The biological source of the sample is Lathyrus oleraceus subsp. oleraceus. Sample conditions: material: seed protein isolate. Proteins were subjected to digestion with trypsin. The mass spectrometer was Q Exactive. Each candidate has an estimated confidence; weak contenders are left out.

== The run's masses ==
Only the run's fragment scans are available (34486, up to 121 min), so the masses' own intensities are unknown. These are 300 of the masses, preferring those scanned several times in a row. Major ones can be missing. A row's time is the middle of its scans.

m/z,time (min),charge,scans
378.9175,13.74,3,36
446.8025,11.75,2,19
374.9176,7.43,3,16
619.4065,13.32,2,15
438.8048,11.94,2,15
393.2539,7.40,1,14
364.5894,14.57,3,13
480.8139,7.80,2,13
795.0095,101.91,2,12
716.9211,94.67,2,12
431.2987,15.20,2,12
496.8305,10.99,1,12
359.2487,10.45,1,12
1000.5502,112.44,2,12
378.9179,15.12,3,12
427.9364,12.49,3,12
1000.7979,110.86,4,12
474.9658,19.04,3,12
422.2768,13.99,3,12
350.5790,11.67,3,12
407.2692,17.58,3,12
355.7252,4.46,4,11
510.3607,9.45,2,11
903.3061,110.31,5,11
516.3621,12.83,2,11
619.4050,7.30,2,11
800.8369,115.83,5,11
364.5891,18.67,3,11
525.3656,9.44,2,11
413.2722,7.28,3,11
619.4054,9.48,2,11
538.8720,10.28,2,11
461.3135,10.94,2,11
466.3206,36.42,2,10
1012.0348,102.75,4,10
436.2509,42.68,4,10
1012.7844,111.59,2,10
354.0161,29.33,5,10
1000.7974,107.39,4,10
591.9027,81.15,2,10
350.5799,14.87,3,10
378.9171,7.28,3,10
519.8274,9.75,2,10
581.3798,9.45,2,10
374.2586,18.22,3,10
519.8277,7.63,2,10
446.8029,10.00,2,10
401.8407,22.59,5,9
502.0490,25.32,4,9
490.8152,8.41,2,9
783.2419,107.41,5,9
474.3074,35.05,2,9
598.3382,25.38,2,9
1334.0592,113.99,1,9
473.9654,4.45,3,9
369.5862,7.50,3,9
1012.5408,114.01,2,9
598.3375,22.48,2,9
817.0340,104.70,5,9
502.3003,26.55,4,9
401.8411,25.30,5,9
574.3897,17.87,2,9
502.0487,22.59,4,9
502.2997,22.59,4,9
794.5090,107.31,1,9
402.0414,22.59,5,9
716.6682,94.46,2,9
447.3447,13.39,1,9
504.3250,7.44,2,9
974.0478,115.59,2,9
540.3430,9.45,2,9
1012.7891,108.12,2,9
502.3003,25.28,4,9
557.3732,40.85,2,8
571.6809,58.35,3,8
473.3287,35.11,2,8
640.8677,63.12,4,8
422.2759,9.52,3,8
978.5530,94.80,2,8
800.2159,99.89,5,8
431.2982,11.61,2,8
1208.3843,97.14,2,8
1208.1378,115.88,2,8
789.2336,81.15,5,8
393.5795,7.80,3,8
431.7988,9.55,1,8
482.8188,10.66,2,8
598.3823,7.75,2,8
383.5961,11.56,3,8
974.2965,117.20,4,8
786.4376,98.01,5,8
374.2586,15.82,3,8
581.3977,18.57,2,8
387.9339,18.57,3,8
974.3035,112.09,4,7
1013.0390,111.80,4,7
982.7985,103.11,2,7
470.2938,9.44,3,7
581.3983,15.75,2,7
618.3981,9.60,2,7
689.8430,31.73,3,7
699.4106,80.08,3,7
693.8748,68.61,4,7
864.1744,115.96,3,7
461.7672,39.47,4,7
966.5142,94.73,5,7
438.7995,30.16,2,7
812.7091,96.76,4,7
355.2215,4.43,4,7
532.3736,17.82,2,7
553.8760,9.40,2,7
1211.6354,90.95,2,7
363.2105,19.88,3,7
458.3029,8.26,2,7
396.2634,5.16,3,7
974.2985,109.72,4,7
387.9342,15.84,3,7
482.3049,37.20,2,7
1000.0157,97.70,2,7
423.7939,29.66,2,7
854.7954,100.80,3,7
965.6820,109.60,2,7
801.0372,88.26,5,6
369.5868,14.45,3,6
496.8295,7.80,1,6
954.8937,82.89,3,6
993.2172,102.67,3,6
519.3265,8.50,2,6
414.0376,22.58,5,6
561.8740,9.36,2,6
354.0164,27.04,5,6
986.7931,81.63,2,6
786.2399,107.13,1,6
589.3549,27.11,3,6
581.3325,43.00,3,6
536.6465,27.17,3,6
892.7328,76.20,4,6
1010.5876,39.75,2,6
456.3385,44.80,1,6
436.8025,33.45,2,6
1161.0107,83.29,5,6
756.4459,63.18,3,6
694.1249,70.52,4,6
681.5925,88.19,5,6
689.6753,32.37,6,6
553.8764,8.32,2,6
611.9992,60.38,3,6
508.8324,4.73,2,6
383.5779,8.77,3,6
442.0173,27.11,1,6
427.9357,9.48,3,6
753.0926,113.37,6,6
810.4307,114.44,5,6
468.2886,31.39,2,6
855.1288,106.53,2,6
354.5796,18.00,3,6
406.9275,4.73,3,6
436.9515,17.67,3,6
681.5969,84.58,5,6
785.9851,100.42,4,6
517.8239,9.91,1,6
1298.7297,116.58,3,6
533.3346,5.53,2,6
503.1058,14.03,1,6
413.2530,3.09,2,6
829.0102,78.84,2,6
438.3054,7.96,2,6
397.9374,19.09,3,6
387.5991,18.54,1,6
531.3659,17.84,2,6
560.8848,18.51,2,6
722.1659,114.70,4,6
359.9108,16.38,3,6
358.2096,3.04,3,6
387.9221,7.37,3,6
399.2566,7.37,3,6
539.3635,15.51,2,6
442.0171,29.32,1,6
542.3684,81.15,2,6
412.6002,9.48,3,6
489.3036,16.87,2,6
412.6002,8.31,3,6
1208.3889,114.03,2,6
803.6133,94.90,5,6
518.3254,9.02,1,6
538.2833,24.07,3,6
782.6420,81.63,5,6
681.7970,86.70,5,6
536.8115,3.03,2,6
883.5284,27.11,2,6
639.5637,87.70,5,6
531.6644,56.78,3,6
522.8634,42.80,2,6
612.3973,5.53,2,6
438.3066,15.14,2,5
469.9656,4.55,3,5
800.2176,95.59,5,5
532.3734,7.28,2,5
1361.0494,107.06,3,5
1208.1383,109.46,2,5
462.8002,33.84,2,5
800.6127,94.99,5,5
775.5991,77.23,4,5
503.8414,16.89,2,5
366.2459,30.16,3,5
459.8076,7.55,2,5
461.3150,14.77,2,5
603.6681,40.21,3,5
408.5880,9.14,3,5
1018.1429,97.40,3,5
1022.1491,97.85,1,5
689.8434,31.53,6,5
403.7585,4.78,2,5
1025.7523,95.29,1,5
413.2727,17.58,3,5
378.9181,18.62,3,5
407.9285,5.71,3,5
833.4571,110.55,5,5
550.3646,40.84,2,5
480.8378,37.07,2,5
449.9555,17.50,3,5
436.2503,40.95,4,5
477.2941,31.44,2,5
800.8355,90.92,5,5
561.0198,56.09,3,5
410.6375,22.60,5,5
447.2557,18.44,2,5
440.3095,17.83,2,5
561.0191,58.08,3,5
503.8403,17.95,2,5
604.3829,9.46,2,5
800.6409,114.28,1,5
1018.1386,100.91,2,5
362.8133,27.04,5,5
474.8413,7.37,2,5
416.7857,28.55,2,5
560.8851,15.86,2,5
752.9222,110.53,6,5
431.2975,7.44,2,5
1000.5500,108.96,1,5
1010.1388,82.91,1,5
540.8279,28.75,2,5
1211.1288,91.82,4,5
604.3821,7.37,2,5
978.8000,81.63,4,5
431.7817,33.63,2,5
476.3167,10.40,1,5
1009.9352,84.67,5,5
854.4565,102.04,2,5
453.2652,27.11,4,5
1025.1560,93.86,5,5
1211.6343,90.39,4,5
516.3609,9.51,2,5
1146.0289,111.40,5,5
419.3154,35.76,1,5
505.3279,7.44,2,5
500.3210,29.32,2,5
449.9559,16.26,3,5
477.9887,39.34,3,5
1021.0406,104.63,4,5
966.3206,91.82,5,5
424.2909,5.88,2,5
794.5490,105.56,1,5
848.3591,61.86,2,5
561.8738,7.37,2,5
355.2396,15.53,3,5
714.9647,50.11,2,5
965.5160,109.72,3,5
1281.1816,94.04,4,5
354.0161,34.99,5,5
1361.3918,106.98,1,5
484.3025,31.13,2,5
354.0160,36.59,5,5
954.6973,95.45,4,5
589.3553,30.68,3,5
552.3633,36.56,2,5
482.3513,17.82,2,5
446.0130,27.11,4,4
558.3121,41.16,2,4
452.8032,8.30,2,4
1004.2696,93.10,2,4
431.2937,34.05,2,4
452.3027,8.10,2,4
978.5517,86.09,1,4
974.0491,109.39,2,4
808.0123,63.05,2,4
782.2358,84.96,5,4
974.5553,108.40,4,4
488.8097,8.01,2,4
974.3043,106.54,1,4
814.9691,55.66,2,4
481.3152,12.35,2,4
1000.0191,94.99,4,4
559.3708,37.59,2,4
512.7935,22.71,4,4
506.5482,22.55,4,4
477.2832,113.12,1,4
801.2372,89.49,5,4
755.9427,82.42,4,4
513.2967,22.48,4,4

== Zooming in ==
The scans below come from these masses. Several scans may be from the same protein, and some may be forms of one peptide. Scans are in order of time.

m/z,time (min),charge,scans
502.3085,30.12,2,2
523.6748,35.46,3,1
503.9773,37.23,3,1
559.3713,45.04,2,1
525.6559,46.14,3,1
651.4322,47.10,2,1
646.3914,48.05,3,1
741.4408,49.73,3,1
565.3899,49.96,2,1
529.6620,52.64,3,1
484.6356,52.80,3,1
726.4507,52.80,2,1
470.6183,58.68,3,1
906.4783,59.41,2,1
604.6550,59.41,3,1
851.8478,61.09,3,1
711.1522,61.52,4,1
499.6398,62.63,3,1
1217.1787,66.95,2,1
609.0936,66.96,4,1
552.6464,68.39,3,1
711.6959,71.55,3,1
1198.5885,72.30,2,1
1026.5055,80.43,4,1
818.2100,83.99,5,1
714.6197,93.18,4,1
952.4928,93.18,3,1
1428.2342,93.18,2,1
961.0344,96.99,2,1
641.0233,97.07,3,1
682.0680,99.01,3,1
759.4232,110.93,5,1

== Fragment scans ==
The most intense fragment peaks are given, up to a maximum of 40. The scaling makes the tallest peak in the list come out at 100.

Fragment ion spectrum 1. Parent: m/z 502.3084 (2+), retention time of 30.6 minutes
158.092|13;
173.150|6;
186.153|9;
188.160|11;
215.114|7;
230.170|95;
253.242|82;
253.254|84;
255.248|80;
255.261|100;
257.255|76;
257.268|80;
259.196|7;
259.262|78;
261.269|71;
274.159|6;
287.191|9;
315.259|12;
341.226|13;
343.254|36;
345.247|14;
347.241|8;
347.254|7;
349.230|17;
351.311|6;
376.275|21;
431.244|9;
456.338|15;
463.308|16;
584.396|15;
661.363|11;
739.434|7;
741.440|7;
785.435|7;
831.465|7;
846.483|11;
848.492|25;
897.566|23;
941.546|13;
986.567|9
Assignments:
mz,ion
661.363,y6
343.254,b1
456.338,b2
584.396,b3
158.092,y1-NH3
215.114,y2-NH3
315.259,a1
230.170,intact tag
Interpretation: [+229.1629]-ILQSTGR
P(correct): 0.90

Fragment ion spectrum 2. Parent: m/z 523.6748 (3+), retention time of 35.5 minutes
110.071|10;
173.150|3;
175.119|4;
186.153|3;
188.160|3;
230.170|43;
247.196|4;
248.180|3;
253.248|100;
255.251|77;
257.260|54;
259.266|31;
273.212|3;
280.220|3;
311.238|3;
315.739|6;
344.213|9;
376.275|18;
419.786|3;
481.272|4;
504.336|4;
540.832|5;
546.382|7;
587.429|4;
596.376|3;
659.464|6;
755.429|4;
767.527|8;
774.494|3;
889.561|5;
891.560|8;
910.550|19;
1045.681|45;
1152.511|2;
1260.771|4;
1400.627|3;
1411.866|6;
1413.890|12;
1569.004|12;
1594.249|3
Assignments:
mz,ion
376.275,y1
546.382,y3
659.464,y4
774.494,y5
587.429,b1
910.550,b4
540.832,b6++
767.527,a3
1569.004,precursor
110.071,imm H
230.170,intact tag
Interpretation: [+229.1629]-K[+229.1629]AHDLGLK[+229.1629]
P(correct): 0.90

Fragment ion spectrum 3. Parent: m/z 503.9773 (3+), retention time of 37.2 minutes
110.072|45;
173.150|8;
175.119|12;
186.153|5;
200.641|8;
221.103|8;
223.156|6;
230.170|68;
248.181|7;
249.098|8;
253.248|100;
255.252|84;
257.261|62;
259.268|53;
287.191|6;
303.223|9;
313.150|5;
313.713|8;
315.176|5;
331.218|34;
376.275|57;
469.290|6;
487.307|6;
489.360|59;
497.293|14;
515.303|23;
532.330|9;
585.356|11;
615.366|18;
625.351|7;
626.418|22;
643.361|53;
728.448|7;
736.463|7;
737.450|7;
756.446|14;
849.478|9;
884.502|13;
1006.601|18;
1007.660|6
Assignments:
mz,ion
376.275,y1
489.360,y2
626.418,y3
313.713,y3++
331.218,b1
515.303,b3
643.361,b4
756.446,b5
884.502,b6
736.463,y4-H2O
737.450,y4-NH3
497.293,b3-H2O
625.351,b4-H2O
303.223,a1
487.307,a3
615.366,a4
728.448,a5
313.150,int. PSQ
110.072,imm H
230.170,intact tag
Interpretation: [+229.1629]-TPSQLQHLK[+229.1629]
P(correct): 0.99

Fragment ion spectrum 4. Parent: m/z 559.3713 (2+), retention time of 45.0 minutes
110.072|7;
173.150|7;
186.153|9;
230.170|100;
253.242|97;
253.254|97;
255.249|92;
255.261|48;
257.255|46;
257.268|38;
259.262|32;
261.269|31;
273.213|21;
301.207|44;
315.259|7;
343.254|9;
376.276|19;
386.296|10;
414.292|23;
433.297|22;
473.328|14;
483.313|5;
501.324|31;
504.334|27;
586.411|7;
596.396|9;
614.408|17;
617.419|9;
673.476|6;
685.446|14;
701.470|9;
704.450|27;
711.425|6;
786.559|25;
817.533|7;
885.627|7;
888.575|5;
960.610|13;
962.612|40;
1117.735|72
Assignments:
mz,ion
376.276,y1
433.297,y2
504.334,y3
617.419,y4
704.450,y5
817.533,y6
301.207,b1
414.292,b2
501.324,b3
614.408,b4
685.446,b5
483.313,b3-H2O
596.396,b4-H2O
273.213,a1
386.296,a2
473.328,a3
586.411,a4
1117.735,precursor
230.170,intact tag
Interpretation: [+229.1629]-AISLAGK[+229.1629]
P(correct): 0.95

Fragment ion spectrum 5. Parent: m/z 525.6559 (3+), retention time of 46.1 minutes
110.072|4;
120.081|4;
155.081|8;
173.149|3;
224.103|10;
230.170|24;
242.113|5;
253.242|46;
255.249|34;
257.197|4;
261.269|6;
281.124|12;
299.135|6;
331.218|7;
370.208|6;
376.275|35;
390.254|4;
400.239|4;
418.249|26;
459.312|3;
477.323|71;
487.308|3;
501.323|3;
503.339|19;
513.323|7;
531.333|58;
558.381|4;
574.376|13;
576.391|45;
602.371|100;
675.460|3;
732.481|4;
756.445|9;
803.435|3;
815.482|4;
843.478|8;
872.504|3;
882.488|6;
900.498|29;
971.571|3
Assignments:
mz,ion
376.275,y1
477.323,y2
576.391,y3
675.460,y4
732.481,y5
331.218,b1
418.249,b2
531.333,b3
602.371,b4
756.445,b6
843.478,b7
900.498,b8
459.312,y2-H2O
558.381,y3-H2O
400.239,b2-H2O
513.323,b3-H2O
882.488,b8-H2O
390.254,a2
503.339,a3
574.376,a4
815.482,a7
872.504,a8
155.081,int. PG
224.103,int. PGS-H2O
242.113,int. PGS
299.135,int. PGSG
230.170,intact tag
Interpretation: [+229.1629]-TSLAPGSGVVTK[+229.1629]
P(correct): 0.99

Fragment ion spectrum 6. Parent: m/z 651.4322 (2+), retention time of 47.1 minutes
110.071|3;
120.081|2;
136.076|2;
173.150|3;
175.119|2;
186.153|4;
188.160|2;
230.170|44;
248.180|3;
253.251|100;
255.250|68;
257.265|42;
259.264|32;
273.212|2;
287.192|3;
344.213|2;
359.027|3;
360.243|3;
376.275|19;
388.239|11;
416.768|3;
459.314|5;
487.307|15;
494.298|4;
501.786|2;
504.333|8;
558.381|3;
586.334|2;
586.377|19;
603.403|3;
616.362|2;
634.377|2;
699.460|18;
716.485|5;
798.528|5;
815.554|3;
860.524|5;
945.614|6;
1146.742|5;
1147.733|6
Assignments:
mz,ion
376.275,y1
504.333,y2
603.403,y3
716.485,y4
815.554,y5
287.192,b1
388.239,b2
487.307,b3
586.377,b4
699.460,b5
798.528,b6
360.243,a2
459.314,a3
558.381,a4
230.170,intact tag
Interpretation: [+229.1629]-GTVVLVQK[+229.1629]
P(correct): 0.99

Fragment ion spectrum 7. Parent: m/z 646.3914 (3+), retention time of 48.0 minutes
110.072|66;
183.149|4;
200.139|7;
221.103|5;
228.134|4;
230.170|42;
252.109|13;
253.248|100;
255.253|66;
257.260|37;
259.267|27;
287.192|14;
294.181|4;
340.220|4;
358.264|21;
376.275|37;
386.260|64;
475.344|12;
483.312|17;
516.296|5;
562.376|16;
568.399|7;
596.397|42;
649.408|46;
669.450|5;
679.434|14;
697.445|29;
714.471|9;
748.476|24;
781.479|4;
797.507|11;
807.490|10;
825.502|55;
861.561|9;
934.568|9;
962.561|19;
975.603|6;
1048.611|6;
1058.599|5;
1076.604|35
Assignments:
mz,ion
376.275,y1
475.344,y2
562.376,y3
649.408,y4
748.476,y5
861.561,y6
975.603,y7
287.192,b1
386.260,b2
483.312,b3
596.397,b4
697.445,b5
825.502,b6
962.561,b7
1076.604,b8
679.434,b5-H2O
807.490,b6-H2O
1058.599,b8-H2O
358.264,a2
568.399,a4
669.450,a5
797.507,a6
934.568,a7
1048.611,a8
200.139,int. NL-CO
228.134,int. NL
252.109,int. HN
110.072,imm H
230.170,intact tag
Interpretation: [+229.1629]-GVPLTQHNLVSSVK[+229.1629]
P(correct): 0.99

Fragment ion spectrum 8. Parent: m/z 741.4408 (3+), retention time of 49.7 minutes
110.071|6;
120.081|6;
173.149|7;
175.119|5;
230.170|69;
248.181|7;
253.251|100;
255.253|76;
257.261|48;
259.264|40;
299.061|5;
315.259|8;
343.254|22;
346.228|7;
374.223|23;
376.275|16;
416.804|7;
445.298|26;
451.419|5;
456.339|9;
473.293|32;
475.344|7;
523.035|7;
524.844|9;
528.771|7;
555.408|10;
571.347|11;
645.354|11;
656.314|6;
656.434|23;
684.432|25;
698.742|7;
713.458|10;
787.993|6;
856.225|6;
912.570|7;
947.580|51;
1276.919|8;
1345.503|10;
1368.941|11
Assignments:
mz,ion
376.275,y1
475.344,y2
416.804,y3++
524.844,y5++
343.254,b1
456.339,b2
555.408,b3
912.570,b7
315.259,a1
230.170,intact tag
Interpretation: [+229.1629]-ILVANTAM[+15.9949]DTDK[+229.1629]VK[+229.1629]
P(correct): 0.90

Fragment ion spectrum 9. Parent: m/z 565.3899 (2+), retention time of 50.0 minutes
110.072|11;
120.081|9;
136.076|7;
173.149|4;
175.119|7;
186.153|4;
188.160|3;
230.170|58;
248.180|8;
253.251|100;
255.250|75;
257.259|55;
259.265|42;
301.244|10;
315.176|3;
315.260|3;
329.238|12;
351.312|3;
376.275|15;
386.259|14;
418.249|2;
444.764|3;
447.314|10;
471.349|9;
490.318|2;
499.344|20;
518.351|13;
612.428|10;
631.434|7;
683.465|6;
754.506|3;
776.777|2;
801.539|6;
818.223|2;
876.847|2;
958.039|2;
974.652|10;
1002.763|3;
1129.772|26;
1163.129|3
Assignments:
mz,ion
376.275,y1
447.314,y2
518.351,y3
631.434,y4
801.539,y6
329.238,b1
386.259,b2
499.344,b3
612.428,b4
683.465,b5
754.506,b6
301.244,a1
471.349,a3
1129.772,precursor
230.170,intact tag
Interpretation: [+229.1629]-VGLIAAK[+229.1629]
P(correct): 0.99

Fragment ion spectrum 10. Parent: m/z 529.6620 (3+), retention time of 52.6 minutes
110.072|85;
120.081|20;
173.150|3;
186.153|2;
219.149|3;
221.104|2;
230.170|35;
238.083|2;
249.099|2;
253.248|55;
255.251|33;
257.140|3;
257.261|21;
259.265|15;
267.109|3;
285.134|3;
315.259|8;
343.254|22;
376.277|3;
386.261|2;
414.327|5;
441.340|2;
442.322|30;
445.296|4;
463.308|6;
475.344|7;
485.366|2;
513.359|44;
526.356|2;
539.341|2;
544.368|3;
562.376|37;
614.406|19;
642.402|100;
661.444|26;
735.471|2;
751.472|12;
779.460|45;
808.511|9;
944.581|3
Assignments:
mz,ion
475.344,y2
562.376,y3
661.444,y4
808.511,y5
343.254,b1
442.322,b2
513.359,b3
642.402,b4
779.460,b5
544.368,y3-H2O
315.259,a1
414.327,a2
485.366,a3
614.406,a4
249.099,int. EH-H2O
257.140,int. HF-CO
267.109,int. EH
285.134,int. HF
445.296,int. SK[+229.1629]
110.072,imm H
120.081,imm F
230.170,intact tag
Interpretation: [+229.1629]-LVAEHFVSK[+229.1629]V
P(correct): 0.99

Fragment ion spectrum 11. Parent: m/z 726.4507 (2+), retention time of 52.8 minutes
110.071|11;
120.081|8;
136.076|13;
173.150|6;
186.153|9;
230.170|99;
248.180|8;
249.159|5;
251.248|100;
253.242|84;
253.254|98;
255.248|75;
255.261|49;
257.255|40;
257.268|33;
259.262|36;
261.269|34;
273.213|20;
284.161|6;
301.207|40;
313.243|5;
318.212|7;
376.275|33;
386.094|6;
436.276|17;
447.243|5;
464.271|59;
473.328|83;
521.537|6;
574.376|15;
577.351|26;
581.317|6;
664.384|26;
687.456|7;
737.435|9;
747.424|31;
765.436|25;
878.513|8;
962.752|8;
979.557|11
Assignments:
mz,ion
376.275,y1
473.328,y2
574.376,y3
687.456,y4
301.207,b1
464.271,b2
577.351,b3
664.384,b4
765.436,b5
878.513,b6
979.557,b7
747.424,b5-H2O
273.213,a1
436.276,a2
737.435,a5
136.076,imm Y
230.170,intact tag
Interpretation: [+229.1629]-AYLSTITPK[+229.1629]
P(correct): 0.99

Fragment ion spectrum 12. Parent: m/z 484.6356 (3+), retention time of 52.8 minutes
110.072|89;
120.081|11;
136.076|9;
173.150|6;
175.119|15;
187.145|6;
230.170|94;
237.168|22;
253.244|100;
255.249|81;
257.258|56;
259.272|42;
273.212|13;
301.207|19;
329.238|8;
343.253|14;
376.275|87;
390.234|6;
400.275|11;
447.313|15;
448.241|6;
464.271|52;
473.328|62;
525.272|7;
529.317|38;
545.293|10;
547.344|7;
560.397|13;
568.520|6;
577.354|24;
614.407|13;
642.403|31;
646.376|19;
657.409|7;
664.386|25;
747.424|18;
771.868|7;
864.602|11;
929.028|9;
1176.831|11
Same neutral mass as scan 11, in a different charge state and at about the same time. The peaks in common include scan 11's b1, b2, b3, b4, y1 and y2.
Assignments:
mz,ion
376.275,y1
473.328,y2
237.168,y2++
301.207,b1
464.271,b2
577.354,b3
664.386,b4
646.376,b4-H2O
747.424,b5-H2O
273.212,a1
136.076,imm Y
230.170,intact tag
Interpretation: [+229.1629]-AYLSTITPK[+229.1629]
P(correct): 0.99

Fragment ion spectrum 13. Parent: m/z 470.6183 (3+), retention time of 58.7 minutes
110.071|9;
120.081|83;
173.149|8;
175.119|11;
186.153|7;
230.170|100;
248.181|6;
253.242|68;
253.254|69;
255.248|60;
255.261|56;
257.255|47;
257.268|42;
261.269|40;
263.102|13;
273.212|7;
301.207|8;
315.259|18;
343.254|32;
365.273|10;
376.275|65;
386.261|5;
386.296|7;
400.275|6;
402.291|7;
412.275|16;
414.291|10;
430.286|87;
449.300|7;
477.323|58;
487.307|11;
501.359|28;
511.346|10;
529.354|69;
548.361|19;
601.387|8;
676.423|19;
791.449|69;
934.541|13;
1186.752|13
Assignments:
mz,ion
376.275,y1
477.323,y2
548.361,y3
343.254,b1
430.286,b2
529.354,b3
676.423,b4
791.449,b5
601.387,y4-H2O
412.275,b2-H2O
511.346,b3-H2O
315.259,a1
402.291,a2
501.359,a3
263.102,int. FD
120.081,imm F
230.170,intact tag
Interpretation: [+229.1629]-LSVFDAATK[+229.1629]
P(correct): 0.99

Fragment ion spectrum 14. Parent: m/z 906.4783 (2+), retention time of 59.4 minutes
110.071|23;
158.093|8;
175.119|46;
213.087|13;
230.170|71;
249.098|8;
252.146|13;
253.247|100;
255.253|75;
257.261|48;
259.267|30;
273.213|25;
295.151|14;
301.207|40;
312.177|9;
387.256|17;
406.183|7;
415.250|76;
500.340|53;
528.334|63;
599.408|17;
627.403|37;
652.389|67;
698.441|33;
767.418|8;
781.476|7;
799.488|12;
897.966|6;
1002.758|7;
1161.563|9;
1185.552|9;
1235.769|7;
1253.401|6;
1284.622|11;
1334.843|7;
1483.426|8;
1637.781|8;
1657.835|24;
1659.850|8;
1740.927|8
Assignments:
mz,ion
175.119,y1
312.177,y2
652.389,y5
767.418,y6
1185.552,y10
1284.622,y11
301.207,b1
415.250,b2
528.334,b3
627.403,b4
698.441,b5
799.488,b6
158.093,y1-NH3
295.151,y2-NH3
781.476,b6-H2O
273.213,a1
387.256,a2
500.340,a3
599.408,a4
897.966,precursor-NH3++
213.087,int. PD
110.071,imm H
230.170,intact tag
Interpretation: [+229.1629]-ANLVATC[+45.9877]PDVLQHR
P(correct): 0.90

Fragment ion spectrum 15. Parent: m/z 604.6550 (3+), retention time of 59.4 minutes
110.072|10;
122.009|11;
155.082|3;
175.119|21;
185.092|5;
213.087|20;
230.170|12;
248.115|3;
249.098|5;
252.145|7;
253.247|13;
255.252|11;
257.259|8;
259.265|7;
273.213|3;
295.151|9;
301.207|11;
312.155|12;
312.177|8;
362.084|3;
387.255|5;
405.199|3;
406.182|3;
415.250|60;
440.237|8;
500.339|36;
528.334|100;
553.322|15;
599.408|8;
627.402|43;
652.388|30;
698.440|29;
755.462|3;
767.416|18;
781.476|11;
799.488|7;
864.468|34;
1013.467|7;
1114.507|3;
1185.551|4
The same neutral mass as scan 14, at another charge and at about the same time. Shared peaks include that scan's b4, b5, b6, y1, y2, y5, y6 and y10.
Assignments:
mz,ion
175.119,y1
312.177,y2
440.237,y3
553.322,y4
652.388,y5
767.416,y6
864.468,y7
1013.467,y8
1114.507,y9
1185.551,y10
301.207,b1
415.250,b2
528.334,b3
627.402,b4
698.440,b5
799.488,b6
295.151,y2-NH3
781.476,b6-H2O
273.213,a1
387.255,a2
500.339,a3
599.408,a4
185.092,int. PD-CO
213.087,int. PD
312.155,int. PDV
362.084,int. C[+45.9877]PD
110.072,imm H
230.170,intact tag
Interpretation: [+229.1629]-ANLVATC[+45.9877]PDVLQHR
P(correct): 0.90

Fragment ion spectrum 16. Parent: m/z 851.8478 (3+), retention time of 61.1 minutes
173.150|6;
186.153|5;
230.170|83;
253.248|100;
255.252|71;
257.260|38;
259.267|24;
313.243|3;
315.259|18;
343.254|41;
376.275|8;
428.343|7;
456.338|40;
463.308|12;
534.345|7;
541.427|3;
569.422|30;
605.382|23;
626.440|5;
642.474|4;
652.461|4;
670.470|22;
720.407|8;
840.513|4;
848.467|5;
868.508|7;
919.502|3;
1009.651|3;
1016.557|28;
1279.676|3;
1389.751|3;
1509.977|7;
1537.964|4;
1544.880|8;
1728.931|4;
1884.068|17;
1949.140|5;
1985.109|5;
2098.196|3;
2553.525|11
Assignments:
mz,ion
376.275,y1
463.308,y2
534.345,y3
605.382,y4
720.407,y5
848.467,y6
919.502,y7
1016.557,y8
1544.880,y11
1884.068,y14
1985.109,y15
2098.196,y16
343.254,b1
456.338,b2
569.422,b3
670.470,b4
1009.651,b7
1537.964,b10
1949.140,b14
652.461,b4-H2O
315.259,a1
428.343,a2
541.427,a3
642.474,a4
1509.977,a10
2553.525,precursor
868.508,int. PLEGNK[+229.1629]
230.170,intact tag
Interpretation: [+229.1629]-LLLTPLEGNK[+229.1629]PAQDAASK[+229.1629]
P(correct): 0.99

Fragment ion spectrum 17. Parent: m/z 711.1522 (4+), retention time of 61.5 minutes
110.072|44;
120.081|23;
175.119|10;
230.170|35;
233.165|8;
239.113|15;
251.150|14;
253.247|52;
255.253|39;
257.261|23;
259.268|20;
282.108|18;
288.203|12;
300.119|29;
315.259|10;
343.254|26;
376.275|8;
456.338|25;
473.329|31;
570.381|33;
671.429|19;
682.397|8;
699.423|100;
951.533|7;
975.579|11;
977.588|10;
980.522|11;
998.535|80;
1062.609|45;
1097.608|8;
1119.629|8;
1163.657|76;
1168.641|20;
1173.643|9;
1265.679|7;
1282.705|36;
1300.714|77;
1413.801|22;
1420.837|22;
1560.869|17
Assignments:
mz,ion
376.275,y1
473.329,y2
975.579,y7
1062.609,y8
1163.657,y9
1300.714,y10
1413.801,y11
1560.869,y12
343.254,b1
456.338,b2
570.381,b3
699.423,b4
998.535,b7
1097.608,b8
1168.641,b9
1282.705,y10-H2O
682.397,b4-NH3
980.522,b7-H2O
315.259,a1
671.429,a4
239.113,int. HT
251.150,int. LH
282.108,int. PSD-H2O
300.119,int. PSD
110.072,imm H
120.081,imm F
230.170,intact tag
Interpretation: [+229.1629]-LINEPSDVALFLHTSGTTSRPK[+229.1629]
P(correct): 0.99

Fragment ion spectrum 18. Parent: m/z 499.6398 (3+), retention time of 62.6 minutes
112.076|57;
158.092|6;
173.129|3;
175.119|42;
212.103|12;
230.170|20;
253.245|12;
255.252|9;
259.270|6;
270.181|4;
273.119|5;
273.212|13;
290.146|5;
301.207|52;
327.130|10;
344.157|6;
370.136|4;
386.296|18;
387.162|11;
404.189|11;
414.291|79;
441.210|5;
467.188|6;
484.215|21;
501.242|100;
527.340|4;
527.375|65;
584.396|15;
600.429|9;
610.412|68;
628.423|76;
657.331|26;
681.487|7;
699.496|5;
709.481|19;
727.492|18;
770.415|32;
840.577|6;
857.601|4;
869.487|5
Assignments:
mz,ion
175.119,y1
290.146,y2
404.189,y3
501.242,y4
869.487,y7
301.207,b1
414.291,b2
527.375,b3
628.423,b4
727.492,b5
840.577,b6
158.092,y1-NH3
273.119,y2-NH3
387.162,y3-NH3
484.215,y4-NH3
610.412,b4-H2O
709.481,b5-H2O
273.212,a1
386.296,a2
600.429,a4
699.496,a5
212.103,int. PN
327.130,int. PND
230.170,intact tag
Interpretation: [+229.1629]-AILTVLRPNDR
P(correct): 0.75
Close rivals: anything else (0.25)

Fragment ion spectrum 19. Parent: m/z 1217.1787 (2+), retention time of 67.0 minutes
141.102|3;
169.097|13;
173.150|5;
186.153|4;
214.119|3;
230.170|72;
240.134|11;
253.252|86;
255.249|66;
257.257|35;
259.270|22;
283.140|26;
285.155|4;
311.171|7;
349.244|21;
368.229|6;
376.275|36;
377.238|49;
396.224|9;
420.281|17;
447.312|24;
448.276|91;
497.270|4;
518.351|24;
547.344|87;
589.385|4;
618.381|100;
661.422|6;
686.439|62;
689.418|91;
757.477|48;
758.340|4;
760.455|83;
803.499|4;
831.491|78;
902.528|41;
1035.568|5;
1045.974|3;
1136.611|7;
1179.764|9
Assignments:
mz,ion
376.275,y1
447.312,y2
518.351,y3
589.385,y4
686.439,y5
757.477,y6
1035.568,y8
1136.611,y9
377.238,b1
448.276,b2
547.344,b3
618.381,b4
689.418,b5
760.455,b6
831.491,b7
902.528,b8
349.244,a1
420.281,a2
661.422,a5
803.499,a7
141.102,int. AP-CO
169.097,int. AP
214.119,int. AAA
240.134,int. AAP
283.140,int. PAN
285.155,int. AAAA
311.171,int. AAAP
396.224,int. PANI
497.270,int. PANIT
230.170,intact tag
Interpretation: [+229.1629]-FAVAAAAAPANITYDAPAAAK[+229.1629]
P(correct): 0.99

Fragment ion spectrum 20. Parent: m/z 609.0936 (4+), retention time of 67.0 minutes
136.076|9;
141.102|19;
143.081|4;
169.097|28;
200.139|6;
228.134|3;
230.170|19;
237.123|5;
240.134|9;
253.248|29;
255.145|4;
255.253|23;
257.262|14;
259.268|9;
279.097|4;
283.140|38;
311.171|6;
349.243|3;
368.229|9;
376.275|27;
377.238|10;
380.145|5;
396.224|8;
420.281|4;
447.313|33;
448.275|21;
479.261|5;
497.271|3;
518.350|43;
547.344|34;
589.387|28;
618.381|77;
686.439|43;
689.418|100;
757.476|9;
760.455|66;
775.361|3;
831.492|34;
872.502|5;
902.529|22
Same neutral mass as scan 19, in a different charge state and at about the same time. The peaks in common include scan 19's b7, b8, y1, y2, y3, y4, y5 and y6.
Assignments:
mz,ion
376.275,y1
447.313,y2
518.350,y3
589.387,y4
686.439,y5
757.476,y6
872.502,y7
377.238,b1
448.275,b2
547.344,b3
618.381,b4
689.418,b5
760.455,b6
831.492,b7
902.529,b8
349.243,a1
420.281,a2
141.102,int. AP-CO
143.081,int. AA
169.097,int. AP
200.139,int. NI-CO
228.134,int. NI
240.134,int. AAP
279.097,int. YD
283.140,int. PAN
311.171,int. AAAP
380.145,int. TYD
396.224,int. PANI
497.271,int. PANIT
136.076,imm Y
230.170,intact tag
Interpretation: [+229.1629]-FAVAAAAAPANITYDAPAAAK[+229.1629]
P(correct): 0.99

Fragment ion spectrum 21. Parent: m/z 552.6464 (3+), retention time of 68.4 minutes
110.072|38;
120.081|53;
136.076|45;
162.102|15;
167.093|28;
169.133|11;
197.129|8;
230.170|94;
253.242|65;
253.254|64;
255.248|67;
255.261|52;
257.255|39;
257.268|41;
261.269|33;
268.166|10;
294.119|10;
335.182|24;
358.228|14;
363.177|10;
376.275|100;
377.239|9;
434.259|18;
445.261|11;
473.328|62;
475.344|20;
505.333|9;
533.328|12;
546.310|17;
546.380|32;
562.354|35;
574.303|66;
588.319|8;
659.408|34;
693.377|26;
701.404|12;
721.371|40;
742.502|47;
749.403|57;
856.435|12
Assignments:
mz,ion
376.275,y1
562.354,y2
659.408,y3
358.228,b1
445.261,b2
574.303,b3
721.371,b4
546.310,a3
693.377,a4
120.081,imm F
136.076,imm Y
230.170,intact tag
Interpretation: [+229.1629]-QSEFYLPWK[+229.1629]
P(correct): 0.99

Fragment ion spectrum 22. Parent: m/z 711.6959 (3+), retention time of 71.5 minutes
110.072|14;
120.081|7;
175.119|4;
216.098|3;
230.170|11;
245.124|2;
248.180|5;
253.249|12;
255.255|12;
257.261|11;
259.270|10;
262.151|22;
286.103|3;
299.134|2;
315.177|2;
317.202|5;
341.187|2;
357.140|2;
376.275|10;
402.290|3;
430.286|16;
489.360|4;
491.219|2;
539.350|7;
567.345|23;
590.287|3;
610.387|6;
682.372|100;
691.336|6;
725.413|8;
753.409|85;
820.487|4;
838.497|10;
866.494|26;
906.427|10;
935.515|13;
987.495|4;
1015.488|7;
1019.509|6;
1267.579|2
Assignments:
mz,ion
175.119,y1
262.151,y2
491.219,y4
590.287,y5
691.336,y6
906.427,y8
1019.509,y9
1267.579,y11
317.202,b1
430.286,b2
567.345,b3
682.372,b4
753.409,b5
866.494,b6
1015.488,b7
245.124,y2-NH3
402.290,a2
539.350,a3
725.413,a5
838.497,a6
987.495,a7
216.098,int. SQ
110.072,imm H
230.170,intact tag
Interpretation: [+229.1629]-SLHDALC[+45.9877]VLSQTVNDSR
P(correct): 0.90

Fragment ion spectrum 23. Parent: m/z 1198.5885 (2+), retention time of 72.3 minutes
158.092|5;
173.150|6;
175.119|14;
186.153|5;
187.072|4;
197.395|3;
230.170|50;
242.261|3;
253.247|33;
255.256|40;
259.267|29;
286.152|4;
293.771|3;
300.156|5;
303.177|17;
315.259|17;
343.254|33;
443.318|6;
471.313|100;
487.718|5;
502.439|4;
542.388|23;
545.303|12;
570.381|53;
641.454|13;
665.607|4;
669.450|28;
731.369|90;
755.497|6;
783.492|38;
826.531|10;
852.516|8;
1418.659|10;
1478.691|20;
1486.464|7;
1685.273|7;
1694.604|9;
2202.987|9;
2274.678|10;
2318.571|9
Assignments: no ion series assigned
Interpretation: unassigned

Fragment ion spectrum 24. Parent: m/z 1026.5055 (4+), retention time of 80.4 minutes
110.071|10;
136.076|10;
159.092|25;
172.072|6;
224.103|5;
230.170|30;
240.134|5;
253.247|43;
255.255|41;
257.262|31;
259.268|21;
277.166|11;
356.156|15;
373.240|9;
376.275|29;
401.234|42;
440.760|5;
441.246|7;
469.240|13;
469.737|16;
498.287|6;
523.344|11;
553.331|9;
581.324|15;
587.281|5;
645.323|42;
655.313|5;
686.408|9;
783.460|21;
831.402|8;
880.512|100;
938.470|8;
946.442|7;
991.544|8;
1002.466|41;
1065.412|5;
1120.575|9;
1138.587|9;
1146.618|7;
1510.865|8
Assignments:
mz,ion
376.275,y1
523.344,y2
686.408,y3
783.460,y4
880.512,y5
440.760,y5++
1146.618,y7
401.234,b2
498.287,b3
645.323,b4
831.402,b5
1002.466,b7
991.544,y6-H2O
581.324,b4-CH4SO
938.470,b7-CH4SO
1138.587,b9-CH4SO
373.240,a2
172.072,int. NG
356.156,int. PSGN
469.240,int. PSGNL
110.071,imm H
136.076,imm Y
159.092,imm W
230.170,intact tag
Interpretation: [+229.1629]-GNPM[+15.9949]WNGLSVPSGNLYAWDSTSTYIHEPPYFK[+229.1629]
P(correct): 0.90

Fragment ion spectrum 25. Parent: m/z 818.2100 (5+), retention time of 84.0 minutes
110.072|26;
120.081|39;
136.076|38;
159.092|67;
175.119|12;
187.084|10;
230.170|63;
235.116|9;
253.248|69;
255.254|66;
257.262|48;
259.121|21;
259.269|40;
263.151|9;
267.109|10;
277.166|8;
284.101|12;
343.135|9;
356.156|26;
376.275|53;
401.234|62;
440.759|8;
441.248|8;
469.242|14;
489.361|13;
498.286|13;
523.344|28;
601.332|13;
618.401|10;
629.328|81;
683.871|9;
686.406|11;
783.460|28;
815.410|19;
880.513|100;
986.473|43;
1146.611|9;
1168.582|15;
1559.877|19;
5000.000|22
Relative to scan 24, the neutral mass is about 15.98 Da lighter. Recurring here: scan 24's b3, y1, y2, y3, y4, y5, y5++ and y7. Moved by the same mass: that scan's b5 to 815.410, b7 to 986.473.
Assignments:
mz,ion
376.275,y1
523.344,y2
686.406,y3
783.460,y4
880.513,y5
440.759,y5++
1146.611,y7
401.234,b2
498.286,b3
629.328,b4
815.410,b5
986.473,b7
1168.582,b9-H2O
601.332,a4
267.109,int. HE
356.156,int. PSGN
469.242,int. PSGNL
110.072,imm H
120.081,imm F
136.076,imm Y
159.092,imm W
230.170,intact tag
Interpretation: [+229.1629]-GNPMWNGLSVPSGNLYAWDSTSTYIHEPPYFK[+229.1629]
P(correct): 0.90

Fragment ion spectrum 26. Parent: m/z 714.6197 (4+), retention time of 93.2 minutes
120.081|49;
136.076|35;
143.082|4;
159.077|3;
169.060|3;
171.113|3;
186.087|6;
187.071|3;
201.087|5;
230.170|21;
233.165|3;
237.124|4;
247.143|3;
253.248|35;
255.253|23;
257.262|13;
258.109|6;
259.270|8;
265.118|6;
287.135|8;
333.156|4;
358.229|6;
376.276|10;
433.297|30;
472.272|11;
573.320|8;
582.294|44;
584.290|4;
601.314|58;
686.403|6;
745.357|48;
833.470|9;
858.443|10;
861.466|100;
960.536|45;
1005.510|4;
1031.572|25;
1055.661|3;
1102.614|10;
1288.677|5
Assignments:
mz,ion
376.276,y1
433.297,y2
582.294,y3
745.357,y4
858.443,y5
1005.510,y6
358.229,b1
472.272,b2
601.314,b3
861.466,b5
960.536,b6
1031.572,b7
1102.614,b8
1288.677,b10
584.290,b3-NH3
573.320,a3
833.470,a5
143.082,int. AA
159.077,int. TG
169.060,int. EG-H2O
171.113,int. VA
186.087,int. GQ
187.071,int. EG
201.087,int. AE
237.124,int. YT-CO
247.143,int. FV
258.109,int. AEG
265.118,int. YT
287.135,int. TGQ
333.156,int. GQF
120.081,imm F
136.076,imm Y
230.170,intact tag
Interpretation: [+229.1629]-QNELFVAAEGLYTGQFIYC[+45.9877]GK[+229.1629]
P(correct): 0.90

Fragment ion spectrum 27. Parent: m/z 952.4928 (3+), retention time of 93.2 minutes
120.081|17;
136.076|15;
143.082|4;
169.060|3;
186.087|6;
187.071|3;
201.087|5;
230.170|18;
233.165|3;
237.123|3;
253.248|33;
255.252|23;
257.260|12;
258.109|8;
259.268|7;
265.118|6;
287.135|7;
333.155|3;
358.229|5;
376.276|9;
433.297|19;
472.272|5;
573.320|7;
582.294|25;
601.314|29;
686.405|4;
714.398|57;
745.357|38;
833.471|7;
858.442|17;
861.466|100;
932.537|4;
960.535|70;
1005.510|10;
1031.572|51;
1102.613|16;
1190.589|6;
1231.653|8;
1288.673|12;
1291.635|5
Same neutral mass as scan 26, at another charge and at about the same time. Recurring here: scan 26's b8, b10, y1, y2, y3, y4, y5 and y6.
Assignments:
mz,ion
376.276,y1
433.297,y2
582.294,y3
745.357,y4
858.442,y5
1005.510,y6
1190.589,y8
1291.635,y9
358.229,b1
472.272,b2
601.314,b3
714.398,b4
861.466,b5
960.535,b6
1031.572,b7
1102.613,b8
1231.653,b9
1288.673,b10
573.320,a3
686.405,a4
833.471,a5
932.537,a6
143.082,int. AA
169.060,int. EG-H2O
186.087,int. GQ
187.071,int. EG
201.087,int. AE
237.123,int. YT-CO
258.109,int. AEG
265.118,int. YT
287.135,int. TGQ
333.155,int. GQF
120.081,imm F
136.076,imm Y
230.170,intact tag
Interpretation: [+229.1629]-QNELFVAAEGLYTGQFIYC[+45.9877]GK[+229.1629]
P(correct): 0.90

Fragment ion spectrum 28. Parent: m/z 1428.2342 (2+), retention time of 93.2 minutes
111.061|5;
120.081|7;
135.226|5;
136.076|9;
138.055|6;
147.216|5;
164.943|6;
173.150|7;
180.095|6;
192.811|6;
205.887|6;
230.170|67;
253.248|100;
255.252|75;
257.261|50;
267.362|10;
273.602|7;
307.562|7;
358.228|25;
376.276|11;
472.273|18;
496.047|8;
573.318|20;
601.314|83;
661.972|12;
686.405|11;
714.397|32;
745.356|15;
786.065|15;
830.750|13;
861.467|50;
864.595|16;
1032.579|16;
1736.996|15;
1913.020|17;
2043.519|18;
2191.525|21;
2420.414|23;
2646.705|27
Same neutral mass as scan 27, at another charge and at about the same time. Shared peaks include that scan's b1, b2, b3, b4, b5, y1 and y4.
Assignments:
mz,ion
376.276,y1
745.356,y4
358.228,b1
472.273,b2
601.314,b3
714.397,b4
861.467,b5
573.318,a3
686.405,a4
120.081,imm F
136.076,imm Y
230.170,intact tag
Interpretation: [+229.1629]-QNELFVAAEGLYTGQFIYC[+45.9877]GK[+229.1629]
P(correct): 0.90

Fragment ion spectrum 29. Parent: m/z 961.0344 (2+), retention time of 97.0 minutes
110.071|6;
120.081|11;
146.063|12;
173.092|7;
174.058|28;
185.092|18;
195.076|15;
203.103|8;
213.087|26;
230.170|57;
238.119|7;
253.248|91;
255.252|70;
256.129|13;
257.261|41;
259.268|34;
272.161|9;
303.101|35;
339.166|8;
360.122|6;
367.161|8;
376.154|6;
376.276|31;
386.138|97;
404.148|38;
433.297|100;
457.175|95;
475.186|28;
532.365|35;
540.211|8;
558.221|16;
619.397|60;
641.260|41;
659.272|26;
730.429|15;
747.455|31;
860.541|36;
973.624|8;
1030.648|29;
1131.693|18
Assignments:
mz,ion
376.276,y1
433.297,y2
532.365,y3
619.397,y4
747.455,y5
860.541,y6
973.624,y7
1030.648,y8
1131.693,y9
174.058,b1
303.101,b2
404.148,b3
475.186,b4
730.429,y5-NH3
386.138,b3-H2O
457.175,b4-H2O
558.221,b5-H2O
659.272,b6-H2O
146.063,a1
376.154,a3
173.092,int. TA
185.092,int. TT-H2O
203.103,int. TT
272.161,int. LTG
230.170,intact tag
Interpretation: [+42.0106]-METATTLTGLLQSVGK[+229.1629]
P(correct): 0.99

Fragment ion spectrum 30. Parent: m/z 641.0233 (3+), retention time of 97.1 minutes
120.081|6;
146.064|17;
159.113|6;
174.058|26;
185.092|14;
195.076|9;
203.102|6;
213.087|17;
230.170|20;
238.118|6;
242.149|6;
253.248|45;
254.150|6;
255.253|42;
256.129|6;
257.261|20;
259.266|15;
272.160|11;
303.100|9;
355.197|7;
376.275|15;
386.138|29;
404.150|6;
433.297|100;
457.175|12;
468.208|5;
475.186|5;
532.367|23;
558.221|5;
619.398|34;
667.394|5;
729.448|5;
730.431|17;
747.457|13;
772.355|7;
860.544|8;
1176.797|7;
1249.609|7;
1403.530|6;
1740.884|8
The same neutral mass as scan 29, at another charge and at about the same time. Recurring here: scan 29's b3, b4, y1, y2, y3, y4, y5 and y6.
Assignments:
mz,ion
376.275,y1
433.297,y2
532.367,y3
619.398,y4
747.457,y5
860.544,y6
174.058,b1
303.100,b2
404.150,b3
475.186,b4
729.448,y5-H2O
730.431,y5-NH3
386.138,b3-H2O
457.175,b4-H2O
558.221,b5-H2O
772.355,b7-H2O
146.064,a1
185.092,int. TT-H2O
203.102,int. TT
242.149,int. LQ
254.150,int. LTG-H2O
272.160,int. LTG
230.170,intact tag
Interpretation: [+42.0106]-METATTLTGLLQSVGK[+229.1629]
P(correct): 0.99

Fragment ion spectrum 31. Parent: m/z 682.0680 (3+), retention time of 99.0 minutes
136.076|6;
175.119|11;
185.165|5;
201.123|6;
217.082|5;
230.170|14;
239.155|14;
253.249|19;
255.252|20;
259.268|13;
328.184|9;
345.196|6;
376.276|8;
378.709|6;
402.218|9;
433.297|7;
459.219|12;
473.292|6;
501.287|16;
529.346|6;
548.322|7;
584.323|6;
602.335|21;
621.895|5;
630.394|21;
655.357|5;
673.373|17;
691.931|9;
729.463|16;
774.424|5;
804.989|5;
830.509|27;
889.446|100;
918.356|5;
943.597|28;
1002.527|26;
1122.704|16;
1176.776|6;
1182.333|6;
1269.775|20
Assignments:
mz,ion
175.119,y1
529.346,y4
630.394,y5
729.463,y6
830.509,y7
943.597,y8
345.196,b1
402.218,b2
501.287,b3
602.335,b4
673.373,b5
774.424,b6
889.446,b7
1002.527,b8
584.323,b4-H2O
655.357,b5-H2O
473.292,a3
201.123,int. VT
217.082,int. TD
230.170,intact tag
Interpretation: [+229.1629]-S[+27.9949]GVTATDLVLTVTQILR
P(correct): 0.90

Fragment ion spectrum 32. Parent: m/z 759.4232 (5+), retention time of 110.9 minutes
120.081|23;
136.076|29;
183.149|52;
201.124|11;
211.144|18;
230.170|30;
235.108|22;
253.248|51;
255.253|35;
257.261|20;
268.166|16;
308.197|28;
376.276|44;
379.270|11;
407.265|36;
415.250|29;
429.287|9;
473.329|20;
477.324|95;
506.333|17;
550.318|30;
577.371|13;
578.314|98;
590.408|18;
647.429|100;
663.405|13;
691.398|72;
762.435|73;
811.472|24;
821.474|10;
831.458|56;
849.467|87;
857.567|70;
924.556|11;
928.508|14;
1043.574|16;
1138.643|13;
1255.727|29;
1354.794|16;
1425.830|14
Assignments:
mz,ion
376.276,y1
477.324,y2
590.408,y3
647.429,y4
857.567,y6
429.287,y6++
415.250,b2
578.314,b3
691.398,b4
762.435,b5
849.467,b6
1043.574,b8
1255.727,b10
1354.794,b11
1425.830,b12
831.458,b6-H2O
928.508,b7-H2O
1138.643,b9-H2O
550.318,a3
663.405,a4
821.474,a6
183.149,int. PL-CO
201.124,int. TV
211.144,int. PL
235.108,int. AY
268.166,int. PIG
308.197,int. PPL
407.265,int. PPLV
506.333,int. PPLVV
577.371,int. PPLVVA
120.081,imm F
136.076,imm Y
230.170,intact tag
Interpretation: [+229.1629]-ANYLASPPLVVAYALAGTVDIDFDTEPIGITK[+229.1629]
P(correct): 0.90

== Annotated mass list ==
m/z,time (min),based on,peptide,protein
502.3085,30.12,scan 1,[+229.1629]-ILQSTGR,CCT-beta (A0A9D4XY30)
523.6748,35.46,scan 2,[+229.1629]-K[+229.1629]AHDLGLK[+229.1629],a variant or close relative of Aconitate hydratase (A0A9D4YK54)
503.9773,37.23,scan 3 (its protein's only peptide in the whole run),[+229.1629]-TPSQLQHLK[+229.1629],Annexin (A0A9D5BE94) (rests on one peptide)
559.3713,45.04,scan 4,[+229.1629]-AISLAGK[+229.1629],Oxalate--CoA ligase (A0A9D5GWX9)
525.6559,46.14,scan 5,[+229.1629]-TSLAPGSGVVTK[+229.1629],Aconitate hydratase (A0A9D4YK54)
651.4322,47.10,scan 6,[+229.1629]-GTVVLVQK[+229.1629],Lipoxygenase (A0A9D4XJZ1)
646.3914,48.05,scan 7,[+229.1629]-GVPLTQHNLVSSVK[+229.1629],Oxalate--CoA ligase (A0A9D5GWX9)
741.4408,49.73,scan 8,[+229.1629]-ILVANTAM[+15.9949]DTDK[+229.1629]VK[+229.1629],CCT-beta (A0A9D4XY30)
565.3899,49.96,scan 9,[+229.1629]-VGLIAAK[+229.1629],60S ribosomal protein L8-3 (A0A9D4XWB9)
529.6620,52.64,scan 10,[+229.1629]-LVAEHFVSK[+229.1629]V,Oxalate--CoA ligase (A0A9D5GWX9)
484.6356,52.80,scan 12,[+229.1629]-AYLSTITPK[+229.1629],Lipoxygenase (A0A9D4XJZ1)
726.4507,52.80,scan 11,[+229.1629]-AYLSTITPK[+229.1629],Lipoxygenase (A0A9D4XJZ1)
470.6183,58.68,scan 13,[+229.1629]-LSVFDAATK[+229.1629],Aconitate hydratase (A0A9D4YK54)
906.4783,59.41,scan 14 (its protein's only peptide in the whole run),[+229.1629]-ANLVATC[+45.9877]PDVLQHR,Thaumatin-like protein (A0A9D4VWB7) (rests on one peptide)
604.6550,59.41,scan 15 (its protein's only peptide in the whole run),[+229.1629]-ANLVATC[+45.9877]PDVLQHR,Thaumatin-like protein (A0A9D4VWB7) (rests on one peptide)
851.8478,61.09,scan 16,[+229.1629]-LLLTPLEGNK[+229.1629]PAQDAASK[+229.1629],Oxalate--CoA ligase (A0A9D5GWX9)
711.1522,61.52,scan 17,[+229.1629]-LINEPSDVALFLHTSGTTSRPK[+229.1629],Oxalate--CoA ligase (A0A9D5GWX9)
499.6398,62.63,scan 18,[+229.1629]-AILTVLRPNDR (uncertain),-
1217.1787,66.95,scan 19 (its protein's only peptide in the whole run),[+229.1629]-FAVAAAAAPANITYDAPAAAK[+229.1629],60S acidic ribosomal protein P0 (A0A9D4Y705) (rests on one peptide)
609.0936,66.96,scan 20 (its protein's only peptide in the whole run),[+229.1629]-FAVAAAAAPANITYDAPAAAK[+229.1629],60S acidic ribosomal protein P0 (A0A9D4Y705) (rests on one peptide)
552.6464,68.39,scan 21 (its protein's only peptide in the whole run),[+229.1629]-QSEFYLPWK[+229.1629],NADH dehydrogenase [ubiquinone] 1 beta subcomplex subunit 7 (A0A9D5A8C7) (rests on one peptide)
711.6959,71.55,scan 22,[+229.1629]-SLHDALC[+45.9877]VLSQTVNDSR,CCT-beta (A0A9D4XY30)
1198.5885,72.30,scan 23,no label,-
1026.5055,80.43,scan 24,[+229.1629]-GNPM[+15.9949]WNGLSVPSGNLYAWDSTSTYIHEPPYFK[+229.1629],Aconitate hydratase (A0A9D4YK54)
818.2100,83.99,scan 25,[+229.1629]-GNPMWNGLSVPSGNLYAWDSTSTYIHEPPYFK[+229.1629],Aconitate hydratase (A0A9D4YK54)
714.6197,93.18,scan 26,[+229.1629]-QNELFVAAEGLYTGQFIYC[+45.9877]GK[+229.1629],60S ribosomal protein L8-3 (A0A9D4XWB9)
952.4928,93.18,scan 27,[+229.1629]-QNELFVAAEGLYTGQFIYC[+45.9877]GK[+229.1629],60S ribosomal protein L8-3 (A0A9D4XWB9)
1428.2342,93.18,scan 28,[+229.1629]-QNELFVAAEGLYTGQFIYC[+45.9877]GK[+229.1629],60S ribosomal protein L8-3 (A0A9D4XWB9)
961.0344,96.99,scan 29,[+42.0106]-METATTLTGLLQSVGK[+229.1629],Oxalate--CoA ligase (A0A9D5GWX9)
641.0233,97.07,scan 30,[+42.0106]-METATTLTGLLQSVGK[+229.1629],Oxalate--CoA ligase (A0A9D5GWX9)
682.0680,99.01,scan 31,[+229.1629]-S[+27.9949]GVTATDLVLTVTQILR,Aconitate hydratase (A0A9D4YK54)
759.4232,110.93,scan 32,[+229.1629]-ANYLASPPLVVAYALAGTVDIDFDTEPIGITK[+229.1629],Aconitate hydratase (A0A9D4YK54)

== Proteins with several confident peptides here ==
- Scans 1, 8 and 22: 3 peptides of CCT-beta (KIW84_034237, A0A9D4XY30). These scans cover residues 46-52, 232-245 and 384-400 of its 527 residues.
- Scans 2, 5, 13, 24, 25, 31 and 32: 6 peptides of Aconitate hydratase (KIW84_024425, A0A9D4YK54) or of its close relatives.
- Scans 4, 7, 10, 16, 17, 29 and 30: 6 peptides of Oxalate--CoA ligase (KIW84_012863, A0A9D5GWX9). These scans cover residues 1-16, 23-29, 106-123, 164-199 and 512-521 of its 521 residues.
- Scans 6, 11 and 12: 2 peptides of Lipoxygenase (KIW84_045817, A0A9D4XJZ1). These scans cover residues 7-14 and 720-728 of its 826 residues.
- Scans 9, 26, 27 and 28: 2 peptides of 60S ribosomal protein L8-3 (KIW84_033644, A0A9D4XWB9). These scans cover residues 72-92 and 235-241 of its 259 residues.